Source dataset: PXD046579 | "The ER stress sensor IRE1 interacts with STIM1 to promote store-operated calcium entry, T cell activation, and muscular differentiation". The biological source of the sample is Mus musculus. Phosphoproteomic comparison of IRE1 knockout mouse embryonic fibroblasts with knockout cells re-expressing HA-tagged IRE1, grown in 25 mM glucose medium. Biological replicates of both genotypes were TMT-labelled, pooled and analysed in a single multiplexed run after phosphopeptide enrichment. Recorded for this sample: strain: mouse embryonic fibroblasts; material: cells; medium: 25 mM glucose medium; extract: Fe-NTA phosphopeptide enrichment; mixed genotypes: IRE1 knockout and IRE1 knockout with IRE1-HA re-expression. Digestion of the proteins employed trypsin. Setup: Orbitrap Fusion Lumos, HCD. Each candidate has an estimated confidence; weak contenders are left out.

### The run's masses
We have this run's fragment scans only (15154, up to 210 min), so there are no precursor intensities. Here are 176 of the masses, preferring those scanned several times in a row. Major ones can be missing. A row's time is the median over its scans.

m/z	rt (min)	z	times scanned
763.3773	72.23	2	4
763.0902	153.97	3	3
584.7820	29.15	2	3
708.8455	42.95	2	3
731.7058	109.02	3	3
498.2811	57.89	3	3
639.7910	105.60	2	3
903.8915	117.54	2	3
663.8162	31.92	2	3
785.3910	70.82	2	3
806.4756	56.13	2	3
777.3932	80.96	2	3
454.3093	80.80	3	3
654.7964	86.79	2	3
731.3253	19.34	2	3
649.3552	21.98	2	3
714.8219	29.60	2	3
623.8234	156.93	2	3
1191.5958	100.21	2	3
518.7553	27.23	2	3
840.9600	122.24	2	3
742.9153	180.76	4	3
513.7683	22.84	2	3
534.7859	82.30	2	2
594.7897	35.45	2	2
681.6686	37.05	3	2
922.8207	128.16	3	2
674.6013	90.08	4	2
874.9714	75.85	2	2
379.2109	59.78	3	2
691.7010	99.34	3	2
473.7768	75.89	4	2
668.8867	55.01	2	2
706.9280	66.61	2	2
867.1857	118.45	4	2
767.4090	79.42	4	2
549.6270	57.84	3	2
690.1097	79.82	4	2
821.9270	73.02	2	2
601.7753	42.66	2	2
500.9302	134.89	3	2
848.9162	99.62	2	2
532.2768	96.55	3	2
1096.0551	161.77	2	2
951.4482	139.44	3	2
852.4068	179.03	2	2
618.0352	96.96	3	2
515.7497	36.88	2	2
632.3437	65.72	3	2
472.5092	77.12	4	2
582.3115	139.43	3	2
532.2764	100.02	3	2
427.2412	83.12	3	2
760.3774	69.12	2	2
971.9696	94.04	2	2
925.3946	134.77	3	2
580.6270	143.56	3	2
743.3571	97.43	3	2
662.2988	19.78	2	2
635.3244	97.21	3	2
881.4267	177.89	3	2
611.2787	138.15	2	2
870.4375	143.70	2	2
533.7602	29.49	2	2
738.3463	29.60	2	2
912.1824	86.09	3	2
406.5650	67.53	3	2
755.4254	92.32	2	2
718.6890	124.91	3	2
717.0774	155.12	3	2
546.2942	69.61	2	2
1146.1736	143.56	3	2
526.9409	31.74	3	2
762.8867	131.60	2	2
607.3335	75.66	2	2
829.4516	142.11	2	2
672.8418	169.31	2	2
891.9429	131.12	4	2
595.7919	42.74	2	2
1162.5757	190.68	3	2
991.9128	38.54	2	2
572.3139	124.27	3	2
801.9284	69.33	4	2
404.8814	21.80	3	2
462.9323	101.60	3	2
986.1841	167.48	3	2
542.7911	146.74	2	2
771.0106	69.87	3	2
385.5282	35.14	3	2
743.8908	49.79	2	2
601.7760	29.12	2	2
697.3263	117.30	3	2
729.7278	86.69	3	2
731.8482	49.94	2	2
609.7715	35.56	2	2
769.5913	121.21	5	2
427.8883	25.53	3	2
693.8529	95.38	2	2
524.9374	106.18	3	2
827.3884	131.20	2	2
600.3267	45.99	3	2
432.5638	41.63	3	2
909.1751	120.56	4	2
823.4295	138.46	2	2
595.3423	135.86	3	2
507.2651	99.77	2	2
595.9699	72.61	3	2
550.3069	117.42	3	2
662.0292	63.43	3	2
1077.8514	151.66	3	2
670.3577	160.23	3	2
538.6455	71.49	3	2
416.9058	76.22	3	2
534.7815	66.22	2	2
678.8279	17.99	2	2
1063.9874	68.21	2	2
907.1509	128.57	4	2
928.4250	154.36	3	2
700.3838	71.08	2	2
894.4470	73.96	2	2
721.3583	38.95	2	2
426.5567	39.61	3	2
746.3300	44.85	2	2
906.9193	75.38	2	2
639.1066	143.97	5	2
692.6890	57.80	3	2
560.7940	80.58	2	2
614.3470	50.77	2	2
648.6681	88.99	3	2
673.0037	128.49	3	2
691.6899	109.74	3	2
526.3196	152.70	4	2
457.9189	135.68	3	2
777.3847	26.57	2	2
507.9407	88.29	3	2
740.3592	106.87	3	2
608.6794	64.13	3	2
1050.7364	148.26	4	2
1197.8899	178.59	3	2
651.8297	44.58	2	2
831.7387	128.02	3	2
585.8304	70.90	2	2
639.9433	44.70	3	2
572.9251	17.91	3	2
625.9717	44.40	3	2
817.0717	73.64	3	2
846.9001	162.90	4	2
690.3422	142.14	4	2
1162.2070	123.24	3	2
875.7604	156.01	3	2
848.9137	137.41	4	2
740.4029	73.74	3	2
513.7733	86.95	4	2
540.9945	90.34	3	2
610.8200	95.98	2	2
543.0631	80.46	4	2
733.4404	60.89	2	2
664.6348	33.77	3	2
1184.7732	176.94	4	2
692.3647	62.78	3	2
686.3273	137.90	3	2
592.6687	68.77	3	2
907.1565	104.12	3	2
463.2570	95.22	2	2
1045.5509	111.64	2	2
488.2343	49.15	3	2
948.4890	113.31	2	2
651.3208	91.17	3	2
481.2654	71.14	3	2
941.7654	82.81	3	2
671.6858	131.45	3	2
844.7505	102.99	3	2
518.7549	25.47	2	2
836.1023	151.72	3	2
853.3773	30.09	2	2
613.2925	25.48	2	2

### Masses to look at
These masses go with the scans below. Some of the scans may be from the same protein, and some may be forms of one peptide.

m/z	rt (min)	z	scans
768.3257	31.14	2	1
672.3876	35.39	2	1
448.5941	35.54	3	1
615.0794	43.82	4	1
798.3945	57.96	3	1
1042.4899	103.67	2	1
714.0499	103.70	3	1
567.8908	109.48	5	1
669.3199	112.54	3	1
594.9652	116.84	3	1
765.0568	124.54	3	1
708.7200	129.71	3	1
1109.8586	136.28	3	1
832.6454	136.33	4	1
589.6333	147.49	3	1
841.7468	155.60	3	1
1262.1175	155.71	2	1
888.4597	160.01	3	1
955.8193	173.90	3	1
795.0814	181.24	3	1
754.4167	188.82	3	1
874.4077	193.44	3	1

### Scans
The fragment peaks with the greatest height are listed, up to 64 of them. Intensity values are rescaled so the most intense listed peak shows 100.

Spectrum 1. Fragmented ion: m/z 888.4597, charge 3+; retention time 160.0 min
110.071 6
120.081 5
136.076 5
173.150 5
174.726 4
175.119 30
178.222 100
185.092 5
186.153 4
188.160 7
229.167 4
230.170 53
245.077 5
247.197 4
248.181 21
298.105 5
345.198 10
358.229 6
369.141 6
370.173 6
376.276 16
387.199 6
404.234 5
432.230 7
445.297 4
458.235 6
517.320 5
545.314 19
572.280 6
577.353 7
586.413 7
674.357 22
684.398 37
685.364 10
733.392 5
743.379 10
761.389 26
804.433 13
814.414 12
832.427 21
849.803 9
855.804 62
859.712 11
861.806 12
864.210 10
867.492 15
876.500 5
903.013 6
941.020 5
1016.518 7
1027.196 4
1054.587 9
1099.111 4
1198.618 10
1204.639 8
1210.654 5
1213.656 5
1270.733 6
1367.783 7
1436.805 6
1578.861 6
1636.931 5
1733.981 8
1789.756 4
Interpreted peaks:
175.12,y1
387.20,y3
458.24,y4
572.28,y5
685.36,y6
814.41,y7
1270.73,y9
1367.78,y10
684.40,y10++
345.20,b1
432.23,b2
545.31,b3
674.36,b4
761.39,b5
832.43,b6
1016.52,b8
370.17,y3-NH3
1436.81,y11-H3PO4
1636.93,y13-H3PO4
1733.98,y14-H3PO4
867.49,y14-H3PO4++
903.01,y15-H3PO4++
743.38,b5-H2O
1198.62,b10-H3PO4
876.50,b13-H3PO4++
941.02,b14-H3PO4++
1054.59,b16-H3PO4++
404.23,a2
517.32,a3
733.39,a5
804.43,a6
855.80,precursor-H3PO4+++
185.09,internal-PS
230.17,intact tag
First choice: (tmt)-DSLESAPSLS(ph)PVK(tmt)ELNAPDR
Probability correct: 98%
Source protein: Centrosome-associated protein 350 (Cep350, E9Q309)

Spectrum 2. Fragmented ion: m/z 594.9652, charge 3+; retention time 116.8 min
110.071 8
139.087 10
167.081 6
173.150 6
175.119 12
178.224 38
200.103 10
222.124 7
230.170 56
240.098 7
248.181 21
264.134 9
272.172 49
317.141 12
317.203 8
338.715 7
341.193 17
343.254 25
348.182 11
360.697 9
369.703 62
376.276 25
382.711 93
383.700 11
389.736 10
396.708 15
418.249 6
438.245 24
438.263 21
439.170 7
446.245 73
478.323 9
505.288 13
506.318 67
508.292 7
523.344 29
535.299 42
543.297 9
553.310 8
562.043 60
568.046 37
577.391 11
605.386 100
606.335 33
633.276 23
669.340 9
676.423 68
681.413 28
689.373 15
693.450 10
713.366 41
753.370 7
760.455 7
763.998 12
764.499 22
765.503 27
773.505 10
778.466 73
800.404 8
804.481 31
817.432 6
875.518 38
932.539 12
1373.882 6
Interpreted peaks:
175.12,y1
272.17,y2
439.17,y3
633.28,y5
317.14,y5++
343.25,b1
506.32,b2
605.39,b3
676.42,b4
804.48,b5
932.54,b6
341.19,y3-H3PO4
438.25,y4-H3PO4
535.30,y5-H3PO4
606.34,y6-H3PO4
753.37,y7-H3PO4
478.32,a2
577.39,a3
230.17,intact tag
First choice: (tmt)-LYVAQQM(ox)APPS(ph)PR
Probability correct: 99%
Source protein: RNA-binding motif, single-stranded-interacting protein 2 (Rbms2, Q8VC70)

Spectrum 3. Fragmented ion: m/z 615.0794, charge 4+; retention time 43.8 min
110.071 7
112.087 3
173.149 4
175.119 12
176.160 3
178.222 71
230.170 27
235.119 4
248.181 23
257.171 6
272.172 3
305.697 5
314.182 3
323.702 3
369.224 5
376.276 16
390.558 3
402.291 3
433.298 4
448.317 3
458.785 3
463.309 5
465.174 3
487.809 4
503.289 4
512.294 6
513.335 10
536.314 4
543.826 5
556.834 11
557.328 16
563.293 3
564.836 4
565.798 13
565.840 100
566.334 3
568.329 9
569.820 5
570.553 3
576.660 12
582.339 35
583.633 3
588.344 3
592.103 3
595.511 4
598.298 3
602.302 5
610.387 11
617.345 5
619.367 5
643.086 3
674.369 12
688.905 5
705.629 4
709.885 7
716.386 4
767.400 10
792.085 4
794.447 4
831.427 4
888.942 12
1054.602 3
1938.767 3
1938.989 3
Interpreted peaks:
376.28,y1
513.34,y2
257.17,y2++
610.39,y3
305.70,y3++
458.79,b4++
617.35,b7++
674.37,b8++
709.89,b9++
767.40,b10++
831.43,b11++
888.94,b12++
110.07,immonium H
230.17,intact tag
First choice: (tmt)-SNK(tmt)QSTENADQDAPHK(tmt)
Probability correct: 99%
Source protein: Protein O-mannosyl-transferase TMTC3 (Tmtc3, Q8BRH0)

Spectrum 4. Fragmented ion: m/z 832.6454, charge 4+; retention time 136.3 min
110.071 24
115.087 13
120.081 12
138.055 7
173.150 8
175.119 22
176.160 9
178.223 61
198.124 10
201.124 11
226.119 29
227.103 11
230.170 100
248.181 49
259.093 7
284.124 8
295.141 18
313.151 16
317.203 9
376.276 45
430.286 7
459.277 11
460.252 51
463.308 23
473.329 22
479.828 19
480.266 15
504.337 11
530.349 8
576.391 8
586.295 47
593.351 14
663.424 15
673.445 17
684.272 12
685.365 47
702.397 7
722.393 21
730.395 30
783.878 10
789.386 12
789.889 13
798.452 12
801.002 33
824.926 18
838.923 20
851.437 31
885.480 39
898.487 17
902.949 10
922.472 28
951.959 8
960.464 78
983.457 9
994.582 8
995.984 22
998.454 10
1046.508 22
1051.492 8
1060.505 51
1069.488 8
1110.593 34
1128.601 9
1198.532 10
Interpreted peaks:
175.12,y1
460.25,y4
684.27,y6
983.46,y9
317.20,b1
480.27,b2
593.35,b3
722.39,b4
851.44,b5
922.47,b6
789.39,b12++
838.92,b13++
902.95,b14++
960.46,b15++
995.98,b16++
1060.51,b17++
586.30,y6-H3PO4
685.37,y7-H3PO4
798.45,y8-H3PO4
885.48,y9-H3PO4
1110.59,y11-H3PO4
951.96,b15-NH3++
1051.49,b17-H2O++
198.12,internal-PQ-CO
201.12,internal-SL
226.12,internal-PQ
227.10,internal-PE
259.09,internal-EE
295.14,internal-PQS-H2O
313.15,internal-PQS
230.17,intact tag
789.89,b12++ isotope
First choice: (tmt)-SYLEEAPERSEGVQDAEPQSLVGS(ph)PSTR
Probability correct: 98%
Source protein: Rho guanine nucleotide exchange factor 12 (Arhgef12, Q8R4H2)

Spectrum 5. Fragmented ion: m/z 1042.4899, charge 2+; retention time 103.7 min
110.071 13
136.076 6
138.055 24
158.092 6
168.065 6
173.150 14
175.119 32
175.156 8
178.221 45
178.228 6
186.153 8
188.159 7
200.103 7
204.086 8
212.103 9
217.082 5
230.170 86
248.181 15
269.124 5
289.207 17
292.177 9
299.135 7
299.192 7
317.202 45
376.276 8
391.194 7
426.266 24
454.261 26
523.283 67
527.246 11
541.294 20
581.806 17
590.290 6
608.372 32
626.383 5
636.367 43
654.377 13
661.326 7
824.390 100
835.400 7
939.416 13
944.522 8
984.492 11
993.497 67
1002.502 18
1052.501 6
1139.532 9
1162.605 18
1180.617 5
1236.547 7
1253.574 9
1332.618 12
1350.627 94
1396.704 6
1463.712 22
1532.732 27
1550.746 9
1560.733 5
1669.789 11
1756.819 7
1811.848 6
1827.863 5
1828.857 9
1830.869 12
Interpreted peaks:
175.12,y1
391.19,y3
590.29,y5
661.33,y6
824.39,y7
939.42,y8
1052.50,y9
1139.53,y10
1253.57,y11
1350.63,y12
1463.71,y13
317.20,b1
454.26,b2
158.09,y1-NH3
1236.55,y11-NH3
1332.62,y12-H2O
1532.73,y14-H3PO4
1669.79,y15-H3PO4
835.40,y15-H3PO4++
523.28,b3-H3PO4
636.37,b4-H3PO4
1162.61,b9-H3PO4
581.81,b9-H3PO4++
1396.70,b11-H3PO4
289.21,a1
426.27,a2
993.50,precursor-H3PO4++
200.10,internal-AQ
212.10,internal-PN
217.08,internal-SE
299.14,internal-PNS
527.25,internal-PNSLD
110.07,immonium H
136.08,immonium Y
230.17,intact tag
First choice: (tmt)-SHS(ph)LPNSLDYAQASER
Probability correct: 99%
Source protein: Regulator of microtubule dynamics protein 3 (Rmdn3, Q3UJU9)

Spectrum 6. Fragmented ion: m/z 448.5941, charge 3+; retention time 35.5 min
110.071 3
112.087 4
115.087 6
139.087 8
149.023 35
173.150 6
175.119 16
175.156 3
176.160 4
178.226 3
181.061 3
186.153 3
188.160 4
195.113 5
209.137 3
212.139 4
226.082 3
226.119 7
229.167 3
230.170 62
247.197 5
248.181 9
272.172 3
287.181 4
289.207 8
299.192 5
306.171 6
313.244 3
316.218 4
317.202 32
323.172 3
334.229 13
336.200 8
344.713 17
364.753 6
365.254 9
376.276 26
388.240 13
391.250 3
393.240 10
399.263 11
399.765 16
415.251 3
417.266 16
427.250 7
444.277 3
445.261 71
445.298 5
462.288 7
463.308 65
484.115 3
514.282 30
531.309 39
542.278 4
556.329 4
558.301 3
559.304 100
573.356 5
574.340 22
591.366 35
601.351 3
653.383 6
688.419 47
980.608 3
Interpreted peaks:
376.28,y1
463.31,y2
591.37,y3
688.42,y4
344.71,y4++
393.24,y5++
317.20,b1
445.26,b2
559.30,b3
445.30,y2-H2O
573.36,y3-H2O
574.34,y3-NH3
287.18,y3-H2O++
336.20,y4-NH3++
427.25,b2-H2O
542.28,b3-NH3
289.21,a1
417.27,a2
531.31,a3
195.11,internal-PP
226.12,internal-PQ
323.17,internal-PPQ
230.17,intact tag
First choice: (tmt)-SQNPPQSK(tmt)
Probability correct: 99%
Source protein: CUGBP Elav-like family member 1 (Celf1, P28659) (or a close relative)

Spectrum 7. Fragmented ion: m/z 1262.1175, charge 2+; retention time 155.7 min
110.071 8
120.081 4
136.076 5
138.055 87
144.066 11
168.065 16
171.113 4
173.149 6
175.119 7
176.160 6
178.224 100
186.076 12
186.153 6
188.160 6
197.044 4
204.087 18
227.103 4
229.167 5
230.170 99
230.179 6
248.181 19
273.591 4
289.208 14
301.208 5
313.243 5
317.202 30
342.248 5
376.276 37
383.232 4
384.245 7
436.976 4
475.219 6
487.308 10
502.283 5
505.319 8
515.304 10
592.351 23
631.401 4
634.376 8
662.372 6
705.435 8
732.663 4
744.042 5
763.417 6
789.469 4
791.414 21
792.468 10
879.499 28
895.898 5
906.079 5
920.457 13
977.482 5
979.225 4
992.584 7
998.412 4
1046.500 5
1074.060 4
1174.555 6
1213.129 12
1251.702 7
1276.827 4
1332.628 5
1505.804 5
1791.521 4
Interpreted peaks:
376.28,y1
505.32,y2
592.35,y3
705.44,y4
792.47,y5
879.50,y6
992.58,y7
1251.70,y10
317.20,b1
515.30,b3
662.37,b4
791.41,b5
920.46,b6
977.48,b7
1505.80,y13-H3PO4
1046.50,b8-H3PO4
1174.56,b9-H3PO4
1332.63,b11-H3PO4
289.21,a1
487.31,a3
634.38,a4
763.42,a5
1213.13,precursor-H3PO4++
475.22,internal-PTFE
120.08,immonium F
230.17,intact tag
First choice: (tmt)-SPTFEEGS(ph)QGTTISSLSEK(tmt)
Probability correct: 98%
Source protein: Serine-protein kinase ATM (Atm, Q62388)

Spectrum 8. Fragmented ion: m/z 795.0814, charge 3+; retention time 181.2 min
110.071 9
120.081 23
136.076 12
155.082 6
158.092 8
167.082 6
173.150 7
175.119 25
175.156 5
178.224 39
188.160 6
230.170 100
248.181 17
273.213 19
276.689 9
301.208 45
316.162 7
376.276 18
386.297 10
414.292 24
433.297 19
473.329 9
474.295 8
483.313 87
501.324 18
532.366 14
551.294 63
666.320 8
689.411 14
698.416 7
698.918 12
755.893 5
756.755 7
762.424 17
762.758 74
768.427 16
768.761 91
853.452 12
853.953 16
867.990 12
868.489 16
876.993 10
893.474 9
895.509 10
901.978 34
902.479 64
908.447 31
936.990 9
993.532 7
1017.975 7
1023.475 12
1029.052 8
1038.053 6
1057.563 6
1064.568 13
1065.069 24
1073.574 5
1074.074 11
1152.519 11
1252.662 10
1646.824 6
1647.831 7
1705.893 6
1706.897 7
Interpreted peaks:
175.12,y1
551.29,y5
666.32,y6
908.45,y8
1023.48,y9
1152.52,y10
1705.89,y13
853.45,y13++
901.98,y14++
301.21,b1
414.29,b2
158.09,y1-NH3
316.16,y3-NH3
483.31,b3-H3PO4
689.41,b9-H3PO4++
867.99,b12-H3PO4++
273.21,a1
386.30,a2
762.42,precursor-H3PO4+++
895.51,internal-PPVK(tmt)ED
120.08,immonium F
230.17,intact tag
853.95,y13++ isotope
868.49,b12-H3PO4++ isotope
902.48,y14++ isotope
1706.90,y13 isotope
First choice: (tmt)-AIS(ph)PPVK(tmt)EDIEDAFSAR
Probability correct: 99%
Source protein: Centrosome-associated protein 350 (Cep350, E9Q309)

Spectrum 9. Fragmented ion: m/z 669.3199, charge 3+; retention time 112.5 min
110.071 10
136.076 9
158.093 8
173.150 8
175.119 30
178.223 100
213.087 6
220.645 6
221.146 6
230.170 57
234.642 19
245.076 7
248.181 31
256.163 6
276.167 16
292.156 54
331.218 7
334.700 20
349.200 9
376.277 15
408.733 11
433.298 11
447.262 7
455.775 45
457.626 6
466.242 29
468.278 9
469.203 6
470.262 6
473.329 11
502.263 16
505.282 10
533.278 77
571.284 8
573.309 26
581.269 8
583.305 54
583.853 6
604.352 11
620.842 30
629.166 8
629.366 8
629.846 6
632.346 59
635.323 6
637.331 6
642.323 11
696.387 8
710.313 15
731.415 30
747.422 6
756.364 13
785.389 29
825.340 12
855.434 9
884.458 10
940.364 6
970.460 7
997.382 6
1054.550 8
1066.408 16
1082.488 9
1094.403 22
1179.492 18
Interpreted peaks:
175.12,y1
276.17,y2
502.26,y4
331.22,b1
468.28,b2
234.64,b2++
583.31,b3
292.16,b3++
696.39,b4
158.09,y1-NH3
571.28,y5-H3PO4
642.32,y6-H3PO4
756.36,y7-H3PO4
855.43,y8-H3PO4
970.46,y9-H3PO4
110.07,immonium H
230.17,intact tag
First choice: (tmt)-THDILEDVNAS(ph)PETR
Probability correct: 99%
Source protein: Nuclear receptor coactivator 3 (Ncoa3, O09000)

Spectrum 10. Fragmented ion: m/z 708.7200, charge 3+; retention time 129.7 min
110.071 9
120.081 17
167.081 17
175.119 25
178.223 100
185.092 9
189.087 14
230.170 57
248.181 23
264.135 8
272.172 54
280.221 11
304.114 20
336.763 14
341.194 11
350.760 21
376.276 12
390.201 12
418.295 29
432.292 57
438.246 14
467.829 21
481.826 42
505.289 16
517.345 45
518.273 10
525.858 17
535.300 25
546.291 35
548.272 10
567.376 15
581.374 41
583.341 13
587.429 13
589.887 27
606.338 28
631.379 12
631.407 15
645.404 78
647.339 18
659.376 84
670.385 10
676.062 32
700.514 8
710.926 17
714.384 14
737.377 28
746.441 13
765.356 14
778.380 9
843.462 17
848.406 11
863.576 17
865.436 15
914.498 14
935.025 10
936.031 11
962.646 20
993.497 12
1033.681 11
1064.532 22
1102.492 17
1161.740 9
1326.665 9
Interpreted peaks:
175.12,y1
272.17,y2
587.43,b1
700.51,b2
350.76,b2++
863.58,b3
432.29,b3++
962.65,b4
481.83,b4++
1033.68,b5
517.35,b5++
1161.74,b6
581.37,b6++
645.40,b7++
710.93,b8++
746.44,b9++
341.19,y3-H3PO4
438.25,y4-H3PO4
535.30,y5-H3PO4
606.34,y6-H3PO4
737.38,y7-H3PO4
865.44,y8-H3PO4
993.50,y9-H3PO4
1064.53,y10-H3PO4
1326.67,y12-H3PO4
676.06,precursor-H3PO4+++
230.17,intact tag
First choice: (tmt)-K(tmt)LYVAQQMAPPS(ph)PR
Probability correct: 99%
Source protein: RNA-binding motif, single-stranded-interacting protein 2 (Rbms2, Q8VC70)

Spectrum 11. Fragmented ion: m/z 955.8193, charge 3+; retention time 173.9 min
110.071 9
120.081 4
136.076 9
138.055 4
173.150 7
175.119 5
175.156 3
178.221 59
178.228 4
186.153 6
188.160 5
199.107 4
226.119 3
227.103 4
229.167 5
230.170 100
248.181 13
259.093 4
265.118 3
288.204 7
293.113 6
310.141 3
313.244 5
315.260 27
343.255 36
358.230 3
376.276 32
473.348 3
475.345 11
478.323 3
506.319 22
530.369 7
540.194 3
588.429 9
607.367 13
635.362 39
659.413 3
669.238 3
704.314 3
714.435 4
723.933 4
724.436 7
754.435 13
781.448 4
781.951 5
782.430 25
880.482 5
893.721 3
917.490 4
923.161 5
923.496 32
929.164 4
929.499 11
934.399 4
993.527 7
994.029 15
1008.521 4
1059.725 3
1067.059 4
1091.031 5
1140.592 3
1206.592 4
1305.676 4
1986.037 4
Interpreted peaks:
376.28,y1
475.35,y2
588.43,y3
473.35,y4++
1059.73,y5
530.37,y5++
659.41,y7++
723.93,y8++
781.45,y9++
343.26,b1
506.32,b2
635.36,b3
782.43,b4
1008.52,b6
880.48,y11-H3PO4++
1986.04,y13-H3PO4
993.53,y13-H3PO4++
1067.06,y14-H3PO4++
1206.59,b8-H3PO4
315.26,a1
478.32,a2
607.37,a3
754.44,a4
923.16,precursor-H3PO4+++
199.11,internal-PE-CO
227.10,internal-PE
259.09,internal-EE
265.12,internal-YE-CO
293.11,internal-YE
714.44,internal-ENK(tmt)L
120.08,immonium F
136.08,immonium Y
230.17,intact tag
724.44,y8++ isotope
781.95,y9++ isotope
994.03,y13-H3PO4++ isotope
First choice: (tmt)-IYEFPET(ph)DDEEENK(tmt)LVK(tmt)
Probability correct: 99%
Source protein: Septin-7 (Septin7, O55131)

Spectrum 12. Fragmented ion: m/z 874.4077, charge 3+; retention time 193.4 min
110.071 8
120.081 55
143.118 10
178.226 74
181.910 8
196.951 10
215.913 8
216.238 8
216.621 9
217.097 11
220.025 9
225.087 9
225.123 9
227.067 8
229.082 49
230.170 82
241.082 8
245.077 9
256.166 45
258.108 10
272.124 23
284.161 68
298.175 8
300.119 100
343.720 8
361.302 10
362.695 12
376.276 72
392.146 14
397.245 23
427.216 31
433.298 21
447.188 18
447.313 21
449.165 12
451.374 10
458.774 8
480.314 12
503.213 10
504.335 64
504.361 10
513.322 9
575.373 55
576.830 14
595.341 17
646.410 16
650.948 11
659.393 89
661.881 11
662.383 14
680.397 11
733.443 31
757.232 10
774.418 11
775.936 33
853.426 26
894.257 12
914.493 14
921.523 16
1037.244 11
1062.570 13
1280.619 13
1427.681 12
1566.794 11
Interpreted peaks:
376.28,y1
447.31,y2
504.34,y3
575.37,y4
646.41,y5
733.44,y6
921.52,y8
1280.62,y11
1427.68,y12
229.08,b2
300.12,b3
447.19,b4
272.12,a3
392.15,internal-FED
449.17,internal-FGDE
120.08,immonium F
230.17,intact tag
First choice: (ac)-ADAFGDELFSVFEDDSTSAAGAK(tmt)
Probability correct: 99%
Source protein: Exosome RNA helicase MTR4 (Mtrex, Q9CZU3)

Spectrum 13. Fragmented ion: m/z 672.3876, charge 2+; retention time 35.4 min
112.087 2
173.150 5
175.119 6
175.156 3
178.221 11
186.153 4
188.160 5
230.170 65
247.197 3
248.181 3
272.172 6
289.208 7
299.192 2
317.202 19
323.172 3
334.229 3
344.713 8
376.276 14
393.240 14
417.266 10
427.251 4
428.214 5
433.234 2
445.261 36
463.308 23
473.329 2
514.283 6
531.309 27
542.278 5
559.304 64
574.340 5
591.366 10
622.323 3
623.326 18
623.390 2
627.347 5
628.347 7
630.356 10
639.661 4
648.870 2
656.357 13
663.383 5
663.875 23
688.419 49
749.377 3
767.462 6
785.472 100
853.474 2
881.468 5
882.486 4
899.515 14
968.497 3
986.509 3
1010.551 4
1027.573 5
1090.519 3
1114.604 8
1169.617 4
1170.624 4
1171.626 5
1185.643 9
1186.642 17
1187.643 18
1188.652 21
Same neutral mass as scan 6, at another charge and at about the same time. The peaks in common include scan 6's b2, b3, y1, y2, y3, y4, y4++ and y5++.
Interpreted peaks:
376.28,y1
463.31,y2
591.37,y3
688.42,y4
344.71,y4++
785.47,y5
393.24,y5++
899.52,y6
1027.57,y7
317.20,b1
445.26,b2
559.30,b3
656.36,b4
881.47,b6
968.50,b7
574.34,y3-NH3
767.46,y5-H2O
882.49,y6-NH3
1010.55,y7-NH3
427.25,b2-H2O
542.28,b3-NH3
289.21,a1
417.27,a2
531.31,a3
853.47,a6
663.38,precursor-H2O++
663.88,precursor-NH3++
323.17,internal-PPQ
230.17,intact tag
First choice: (tmt)-SQNPPQSK(tmt)
Probability correct: 99%
Source protein: CUGBP Elav-like family member 1 (Celf1, P28659) (or a close relative)

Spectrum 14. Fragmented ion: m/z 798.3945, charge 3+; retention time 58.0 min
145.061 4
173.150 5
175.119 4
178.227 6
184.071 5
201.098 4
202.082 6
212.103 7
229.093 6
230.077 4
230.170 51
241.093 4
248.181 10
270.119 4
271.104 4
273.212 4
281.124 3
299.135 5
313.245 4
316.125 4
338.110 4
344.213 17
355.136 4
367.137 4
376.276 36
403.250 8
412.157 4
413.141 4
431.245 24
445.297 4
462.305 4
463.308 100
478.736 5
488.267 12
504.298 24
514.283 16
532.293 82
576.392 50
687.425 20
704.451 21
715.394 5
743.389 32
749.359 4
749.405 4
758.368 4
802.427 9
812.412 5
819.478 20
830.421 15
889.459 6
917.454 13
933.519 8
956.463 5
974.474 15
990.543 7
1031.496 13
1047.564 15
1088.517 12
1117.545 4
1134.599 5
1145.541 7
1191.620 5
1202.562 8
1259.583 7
Interpreted peaks:
376.28,y1
463.31,y2
576.39,y3
704.45,y4
819.48,y5
933.52,y6
990.54,y7
1047.56,y8
1134.60,y9
1191.62,y10
344.21,b1
431.25,b2
532.29,b3
743.39,b5
830.42,b6
917.45,b7
974.47,b8
1031.50,b9
1088.52,b10
1145.54,b11
1202.56,b12
1259.58,b13
445.30,y2-H2O
687.43,y4-NH3
514.28,b3-H2O
812.41,b6-H2O
956.46,b8-H2O
403.25,a2
504.30,a3
715.39,a5
802.43,a6
889.46,a7
1117.55,a11
145.06,internal-SG
184.07,internal-NS-H2O
202.08,internal-NS
212.10,internal-PN
229.09,internal-GGN
230.08,internal-ND
281.12,internal-PNS-H2O
299.14,internal-PNS
316.13,internal-SGGN
230.17,intact tag
First choice: (tmt)-NSTPNSSGGGGGGSGGNDQLSK(tmt)
Probability correct: 99%
Source protein: RNA-binding motif, single-stranded-interacting protein 2 (Rbms2, Q8VC70)

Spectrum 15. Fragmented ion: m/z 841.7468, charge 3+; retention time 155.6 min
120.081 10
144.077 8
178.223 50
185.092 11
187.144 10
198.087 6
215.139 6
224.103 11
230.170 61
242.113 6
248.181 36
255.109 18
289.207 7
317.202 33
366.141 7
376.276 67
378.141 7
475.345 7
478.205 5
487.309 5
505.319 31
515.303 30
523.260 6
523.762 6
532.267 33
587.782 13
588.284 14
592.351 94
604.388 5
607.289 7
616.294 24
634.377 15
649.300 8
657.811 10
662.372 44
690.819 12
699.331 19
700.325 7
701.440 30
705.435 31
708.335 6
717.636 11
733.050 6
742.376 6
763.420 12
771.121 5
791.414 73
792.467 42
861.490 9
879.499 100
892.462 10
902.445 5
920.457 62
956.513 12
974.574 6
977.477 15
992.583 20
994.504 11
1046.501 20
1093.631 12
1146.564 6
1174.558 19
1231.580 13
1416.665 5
The same neutral mass as scan 7, in a different charge state and at about the same time. Shared peaks include that scan's b7, y1, y2, y3, y4, y5, y6 and y7.
Interpreted peaks:
376.28,y1
505.32,y2
592.35,y3
705.44,y4
792.47,y5
879.50,y6
992.58,y7
1093.63,y8
317.20,b1
515.30,b3
662.37,b4
791.41,b5
920.46,b6
977.48,b7
861.49,y6-H2O
974.57,y7-H2O
902.45,b6-H2O
1046.50,b8-H3PO4
1174.56,b9-H3PO4
1231.58,b10-H3PO4
289.21,a1
487.31,a3
634.38,a4
763.42,a5
892.46,a6
187.14,internal-TI-CO
215.14,internal-TI
120.08,immonium F
230.17,intact tag
First choice: (tmt)-SPTFEEGS(ph)QGTTISSLSEK(tmt)
Probability correct: 99%
Source protein: Serine-protein kinase ATM (Atm, Q62388)

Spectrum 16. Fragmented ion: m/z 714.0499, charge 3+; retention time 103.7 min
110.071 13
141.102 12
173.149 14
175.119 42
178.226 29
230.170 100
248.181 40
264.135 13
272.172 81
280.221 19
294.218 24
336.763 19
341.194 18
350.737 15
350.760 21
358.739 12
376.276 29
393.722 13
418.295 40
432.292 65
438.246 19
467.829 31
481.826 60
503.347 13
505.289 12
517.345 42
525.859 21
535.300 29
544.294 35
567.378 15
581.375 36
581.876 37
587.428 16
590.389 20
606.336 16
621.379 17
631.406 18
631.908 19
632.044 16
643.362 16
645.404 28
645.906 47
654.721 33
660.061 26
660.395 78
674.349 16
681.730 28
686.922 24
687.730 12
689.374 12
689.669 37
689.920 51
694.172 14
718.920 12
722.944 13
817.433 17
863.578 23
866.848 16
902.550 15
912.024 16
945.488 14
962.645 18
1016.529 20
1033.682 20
Against scan 10, the neutral mass is about 15.99 Da heavier. The peaks in common include that scan's b4, b4++, b5, b5++, b6++, b7++, y1 and y2. Shifted by that mass, divided by the ion's charge: that scan's b8++ to 718.92.
Interpreted peaks:
175.12,y1
272.17,y2
587.43,b1
294.22,b1++
350.76,b2++
863.58,b3
432.29,b3++
962.65,b4
481.83,b4++
1033.68,b5
517.35,b5++
581.38,b6++
645.40,b7++
718.92,b8++
341.19,y3-H3PO4
438.25,y4-H3PO4
535.30,y5-H3PO4
606.34,y6-H3PO4
230.17,intact tag
581.88,b6++ isotope
First choice: (tmt)-K(tmt)LYVAQQM(ox)APPS(ph)PR
Probability correct: 99%
Source protein: RNA-binding motif, single-stranded-interacting protein 2 (Rbms2, Q8VC70)

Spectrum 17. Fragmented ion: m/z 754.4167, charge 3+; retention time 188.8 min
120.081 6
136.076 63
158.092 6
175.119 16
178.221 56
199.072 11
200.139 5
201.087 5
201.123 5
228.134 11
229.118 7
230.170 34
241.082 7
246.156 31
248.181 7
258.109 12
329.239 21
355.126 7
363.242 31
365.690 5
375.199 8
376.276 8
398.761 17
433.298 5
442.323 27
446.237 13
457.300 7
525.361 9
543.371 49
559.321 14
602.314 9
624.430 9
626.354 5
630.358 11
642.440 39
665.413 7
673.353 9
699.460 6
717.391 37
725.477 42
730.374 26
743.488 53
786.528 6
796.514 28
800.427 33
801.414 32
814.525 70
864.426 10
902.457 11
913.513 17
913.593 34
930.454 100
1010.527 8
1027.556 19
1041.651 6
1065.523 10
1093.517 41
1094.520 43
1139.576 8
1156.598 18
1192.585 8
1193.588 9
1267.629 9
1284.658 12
Interpreted peaks:
175.12,y1
246.16,y2
375.20,y3
446.24,y4
559.32,y5
630.36,y6
717.39,y7
864.43,y8
329.24,b1
442.32,b2
543.37,b3
642.44,b4
743.49,b5
814.53,b6
913.59,b7
1041.65,b8
158.09,y1-NH3
800.43,y8-CH4SO
913.51,y9-CH4SO
1027.56,y10-CH4SO
1156.60,y11-CH4SO
1284.66,y12-CH4SO
525.36,b3-H2O
624.43,b4-H2O
725.48,b5-H2O
796.51,b6-H2O
786.53,a6
200.14,internal-VQ-CO
201.09,internal-AE
201.12,internal-TV
228.13,internal-VQ
258.11,internal-QE
230.17,intact tag
First choice: (tmt)-VLTVTAVQENLM(ox)SALAEAR
Probability correct: 99%
Source protein: Trifunctional purine biosynthetic protein adenosine-3 (Gart, Q64737)

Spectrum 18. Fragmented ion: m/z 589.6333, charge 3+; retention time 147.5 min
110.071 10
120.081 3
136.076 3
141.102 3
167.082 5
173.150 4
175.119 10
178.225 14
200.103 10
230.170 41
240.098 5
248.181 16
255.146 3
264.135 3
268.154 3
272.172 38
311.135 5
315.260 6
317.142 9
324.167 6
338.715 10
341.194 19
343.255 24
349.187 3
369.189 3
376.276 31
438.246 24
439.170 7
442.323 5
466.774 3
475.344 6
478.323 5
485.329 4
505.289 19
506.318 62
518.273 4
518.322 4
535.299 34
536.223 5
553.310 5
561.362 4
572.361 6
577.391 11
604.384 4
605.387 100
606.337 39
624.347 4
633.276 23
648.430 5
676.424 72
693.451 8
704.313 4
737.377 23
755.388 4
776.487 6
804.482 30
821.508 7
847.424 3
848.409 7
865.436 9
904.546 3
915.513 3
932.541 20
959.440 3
Against scan 2, the neutral mass is about 16.00 Da lighter. Shared peaks include scan 2's b4, b5, b6, y1, y2, y3, y5 and y5++.
Interpreted peaks:
175.12,y1
272.17,y2
439.17,y3
536.22,y4
633.28,y5
317.14,y5++
704.31,y6
343.26,b1
506.32,b2
605.39,b3
676.42,b4
804.48,b5
932.54,b6
255.15,y2-NH3
341.19,y3-H3PO4
438.25,y4-H3PO4
535.30,y5-H3PO4
268.15,y5-H3PO4++
606.34,y6-H3PO4
737.38,y7-H3PO4
369.19,y7-H3PO4++
865.44,y8-H3PO4
915.51,b6-NH3
315.26,a1
478.32,a2
577.39,a3
648.43,a4
776.49,a5
904.55,a6
200.10,internal-AQ
136.08,immonium Y
230.17,intact tag
First choice: (tmt)-LYVAQQMAPPS(ph)PR
Probability correct: 99%
Source protein: RNA-binding motif, single-stranded-interacting protein 2 (Rbms2, Q8VC70)

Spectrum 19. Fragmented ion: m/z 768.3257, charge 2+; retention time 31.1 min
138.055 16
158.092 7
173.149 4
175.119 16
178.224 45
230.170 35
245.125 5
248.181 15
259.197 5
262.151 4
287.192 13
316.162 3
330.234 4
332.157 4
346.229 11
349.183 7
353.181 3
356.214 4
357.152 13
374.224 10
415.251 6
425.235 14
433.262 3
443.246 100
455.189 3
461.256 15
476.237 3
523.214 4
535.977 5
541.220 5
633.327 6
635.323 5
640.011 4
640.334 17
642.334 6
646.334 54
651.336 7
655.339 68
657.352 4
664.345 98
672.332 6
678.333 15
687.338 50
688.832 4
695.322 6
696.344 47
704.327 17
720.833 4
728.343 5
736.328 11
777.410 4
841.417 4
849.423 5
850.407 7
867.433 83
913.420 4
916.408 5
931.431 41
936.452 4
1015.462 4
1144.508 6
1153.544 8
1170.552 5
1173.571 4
Interpreted peaks:
175.12,y1
262.15,y2
349.18,y3
287.19,b1
374.22,b2
541.22,b3
158.09,y1-NH3
245.13,y2-NH3
332.16,y3-NH3
931.43,y9-CH4SO
356.21,b2-H2O
443.25,b3-H3PO4
523.21,b3-H2O
259.20,a1
346.23,a2
736.33,precursor-CH4SO++
230.17,intact tag
First choice: (tmt)-GSS(ph)PPSAM(ox)M(ox)SSR
Probability correct: 60%
Not ruled out: (tmt)-GSSPPS(ph)AM(ox)M(ox)SSR (prob. 35%)
The peaks do not settle the modification site.
Source protein: Nuclear receptor coactivator 3 (Ncoa3, O09000)

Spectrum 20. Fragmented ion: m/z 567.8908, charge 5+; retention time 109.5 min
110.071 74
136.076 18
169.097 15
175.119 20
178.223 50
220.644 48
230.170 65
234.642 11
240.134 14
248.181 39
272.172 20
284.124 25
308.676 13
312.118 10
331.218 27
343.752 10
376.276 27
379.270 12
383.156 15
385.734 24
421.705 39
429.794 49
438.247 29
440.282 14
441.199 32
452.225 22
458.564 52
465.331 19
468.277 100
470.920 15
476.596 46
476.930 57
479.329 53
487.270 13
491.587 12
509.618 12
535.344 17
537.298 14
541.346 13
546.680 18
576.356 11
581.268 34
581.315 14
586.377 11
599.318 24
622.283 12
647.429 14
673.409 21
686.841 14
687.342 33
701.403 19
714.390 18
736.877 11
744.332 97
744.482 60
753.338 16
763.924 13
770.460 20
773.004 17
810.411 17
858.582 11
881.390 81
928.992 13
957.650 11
Interpreted peaks:
175.12,y1
452.23,y3
581.27,y4
744.33,y5
881.39,y6
441.20,y6++
331.22,b1
468.28,b2
234.64,b2++
599.32,b3
421.71,b5++
714.39,b8++
476.60,b8+++
763.92,b9++
509.62,b9+++
581.32,b11+++
753.34,y12-H2O++
440.28,a2
586.38,internal-DLK(tmt)
673.41,internal-K(tmt)DVT
701.40,internal-DLK(tmt)D
110.07,immonium H
136.08,immonium Y
230.17,intact tag
476.93,b8+++ isotope
First choice: (tmt)-THMQDLK(tmt)DVTNNVHYENYR
Probability correct: 99%
Source protein: Septin-7 (Septin7, O55131)

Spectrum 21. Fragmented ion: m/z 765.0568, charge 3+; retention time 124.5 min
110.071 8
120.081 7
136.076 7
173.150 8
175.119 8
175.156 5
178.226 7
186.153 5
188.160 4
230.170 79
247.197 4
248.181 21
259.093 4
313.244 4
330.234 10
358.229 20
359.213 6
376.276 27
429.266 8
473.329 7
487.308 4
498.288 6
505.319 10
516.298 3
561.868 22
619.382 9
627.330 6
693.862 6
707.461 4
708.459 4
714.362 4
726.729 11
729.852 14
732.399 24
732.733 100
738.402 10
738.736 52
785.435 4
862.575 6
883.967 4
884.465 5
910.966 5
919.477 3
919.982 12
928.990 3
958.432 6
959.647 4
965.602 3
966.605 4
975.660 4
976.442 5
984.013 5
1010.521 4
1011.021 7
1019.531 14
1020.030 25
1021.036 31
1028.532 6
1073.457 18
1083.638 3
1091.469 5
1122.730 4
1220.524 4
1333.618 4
Interpreted peaks:
376.28,y1
505.32,y2
862.58,y3
975.66,y4
1122.73,y5
561.87,y5++
619.38,y6++
358.23,b1
429.27,b2
516.30,b3
487.31,y2-H2O
883.97,y11-H3PO4++
919.48,y12-H3PO4++
498.29,b3-H2O
627.33,b4-H2O
714.36,b5-H3PO4
958.43,b7-H3PO4
1073.46,b8-H3PO4
1220.52,b9-H3PO4
1333.62,b10-H3PO4
330.23,a1
732.40,precursor-H3PO4+++
120.08,immonium F
230.17,intact tag
884.47,y11-H3PO4++ isotope
First choice: (tmt)-QASES(ph)EDDFIK(tmt)EK(tmt)
Probability correct: 70%
Not ruled out: (tmt)-QAS(ph)ESEDDFIK(tmt)EK(tmt) (prob. 30%)
The peaks do not settle the modification site.
Source protein: Ubinuclein-1 (Ubn1, Q4G0F8)

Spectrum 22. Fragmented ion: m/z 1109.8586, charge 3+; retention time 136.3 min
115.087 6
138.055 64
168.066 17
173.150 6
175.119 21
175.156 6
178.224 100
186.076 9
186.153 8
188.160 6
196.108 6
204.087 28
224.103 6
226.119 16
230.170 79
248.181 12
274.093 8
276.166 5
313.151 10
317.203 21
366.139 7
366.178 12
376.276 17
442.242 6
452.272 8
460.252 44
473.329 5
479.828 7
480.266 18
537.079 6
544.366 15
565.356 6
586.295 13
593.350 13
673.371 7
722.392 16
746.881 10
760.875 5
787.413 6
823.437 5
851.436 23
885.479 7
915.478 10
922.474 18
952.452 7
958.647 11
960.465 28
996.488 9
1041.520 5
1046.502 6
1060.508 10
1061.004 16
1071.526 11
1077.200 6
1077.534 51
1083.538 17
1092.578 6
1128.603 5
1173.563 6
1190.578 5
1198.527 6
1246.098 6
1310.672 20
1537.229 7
The same neutral mass as scan 4, at another charge and at about the same time. Recurring here: scan 4's b3, b4, b5, b6, b15++, b17++, y1 and y4.
Interpreted peaks:
175.12,y1
276.17,y2
460.25,y4
317.20,b1
480.27,b2
593.35,b3
722.39,b4
851.44,b5
922.47,b6
760.88,b11++
960.47,b15++
1060.51,b17++
442.24,y4-H2O
586.30,y6-H3PO4
885.48,y9-H3PO4
1310.67,y13-H3PO4
1041.52,y20-H3PO4++
452.27,a2
565.36,a3
823.44,a5
1077.20,precursor-H3PO4+++
313.15,internal-PQS
230.17,intact tag
1061.00,b17++ isotope
First choice: (tmt)-SYLEEAPERSEGVQDAEPQSLVGS(ph)PSTR
Probability correct: 98%
Source protein: Rho guanine nucleotide exchange factor 12 (Arhgef12, Q8R4H2)

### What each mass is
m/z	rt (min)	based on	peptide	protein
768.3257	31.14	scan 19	(tmt)-GSS(ph)PPSAM(ox)M(ox)SSR (site uncertain)	Ncoa3
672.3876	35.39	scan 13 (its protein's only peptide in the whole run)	(tmt)-SQNPPQSK(tmt)	Celf1 (or a close relative) (rests on one peptide)
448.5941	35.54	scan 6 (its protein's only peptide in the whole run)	(tmt)-SQNPPQSK(tmt)	Celf1 (or a close relative) (rests on one peptide)
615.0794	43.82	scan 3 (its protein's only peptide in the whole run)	(tmt)-SNK(tmt)QSTENADQDAPHK(tmt)	Tmtc3 (rests on one peptide)
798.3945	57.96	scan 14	(tmt)-NSTPNSSGGGGGGSGGNDQLSK(tmt)	Rbms2
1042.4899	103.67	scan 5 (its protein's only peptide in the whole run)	(tmt)-SHS(ph)LPNSLDYAQASER	Rmdn3 (rests on one peptide)
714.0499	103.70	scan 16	(tmt)-K(tmt)LYVAQQM(ox)APPS(ph)PR	Rbms2
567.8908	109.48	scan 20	(tmt)-THMQDLK(tmt)DVTNNVHYENYR	Septin7
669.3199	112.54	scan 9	(tmt)-THDILEDVNAS(ph)PETR	Ncoa3
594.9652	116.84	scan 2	(tmt)-LYVAQQM(ox)APPS(ph)PR	Rbms2
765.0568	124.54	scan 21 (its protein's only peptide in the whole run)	(tmt)-QASES(ph)EDDFIK(tmt)EK(tmt) (site uncertain)	Ubn1 (rests on one peptide)
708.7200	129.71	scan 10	(tmt)-K(tmt)LYVAQQMAPPS(ph)PR	Rbms2
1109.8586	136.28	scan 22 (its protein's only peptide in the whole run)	(tmt)-SYLEEAPERSEGVQDAEPQSLVGS(ph)PSTR	Arhgef12 (rests on one peptide)
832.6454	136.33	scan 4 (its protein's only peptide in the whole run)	(tmt)-SYLEEAPERSEGVQDAEPQSLVGS(ph)PSTR	Arhgef12 (rests on one peptide)
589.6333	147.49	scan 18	(tmt)-LYVAQQMAPPS(ph)PR	Rbms2
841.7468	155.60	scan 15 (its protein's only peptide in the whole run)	(tmt)-SPTFEEGS(ph)QGTTISSLSEK(tmt)	Atm (rests on one peptide)
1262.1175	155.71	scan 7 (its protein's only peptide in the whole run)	(tmt)-SPTFEEGS(ph)QGTTISSLSEK(tmt)	Atm (rests on one peptide)
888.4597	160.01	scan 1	(tmt)-DSLESAPSLS(ph)PVK(tmt)ELNAPDR	Cep350
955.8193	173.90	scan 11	(tmt)-IYEFPET(ph)DDEEENK(tmt)LVK(tmt)	Septin7
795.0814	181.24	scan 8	(tmt)-AIS(ph)PPVK(tmt)EDIEDAFSAR	Cep350
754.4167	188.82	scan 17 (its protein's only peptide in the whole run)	(tmt)-VLTVTAVQENLM(ox)SALAEAR	Gart (rests on one peptide)
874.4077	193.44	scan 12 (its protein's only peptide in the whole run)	(ac)-ADAFGDELFSVFEDDSTSAAGAK(tmt)	Mtrex (rests on one peptide)

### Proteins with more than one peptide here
- Scans 1 and 8: 2 peptides of Centrosome-associated protein 350 (Cep350, E9Q309). These scans cover residues 872-888 and 2212-2231 of its 3095 residues.
- Scans 2, 10, 14, 16 and 18: 3 peptides of RNA-binding motif, single-stranded-interacting protein 2 (Rbms2, Q8VC70). These scans cover residues 22-57 of its 383 residues.
- Scans 9 and 19: 2 peptides of Nuclear receptor coactivator 3 (Ncoa3, O09000). These scans cover residues 205-219 and 1302-1313 of its 1398 residues.
- Scans 11 and 20: 2 peptides of Septin-7 (Septin7, O55131). These scans cover residues 221-237 and 291-309 of its 436 residues.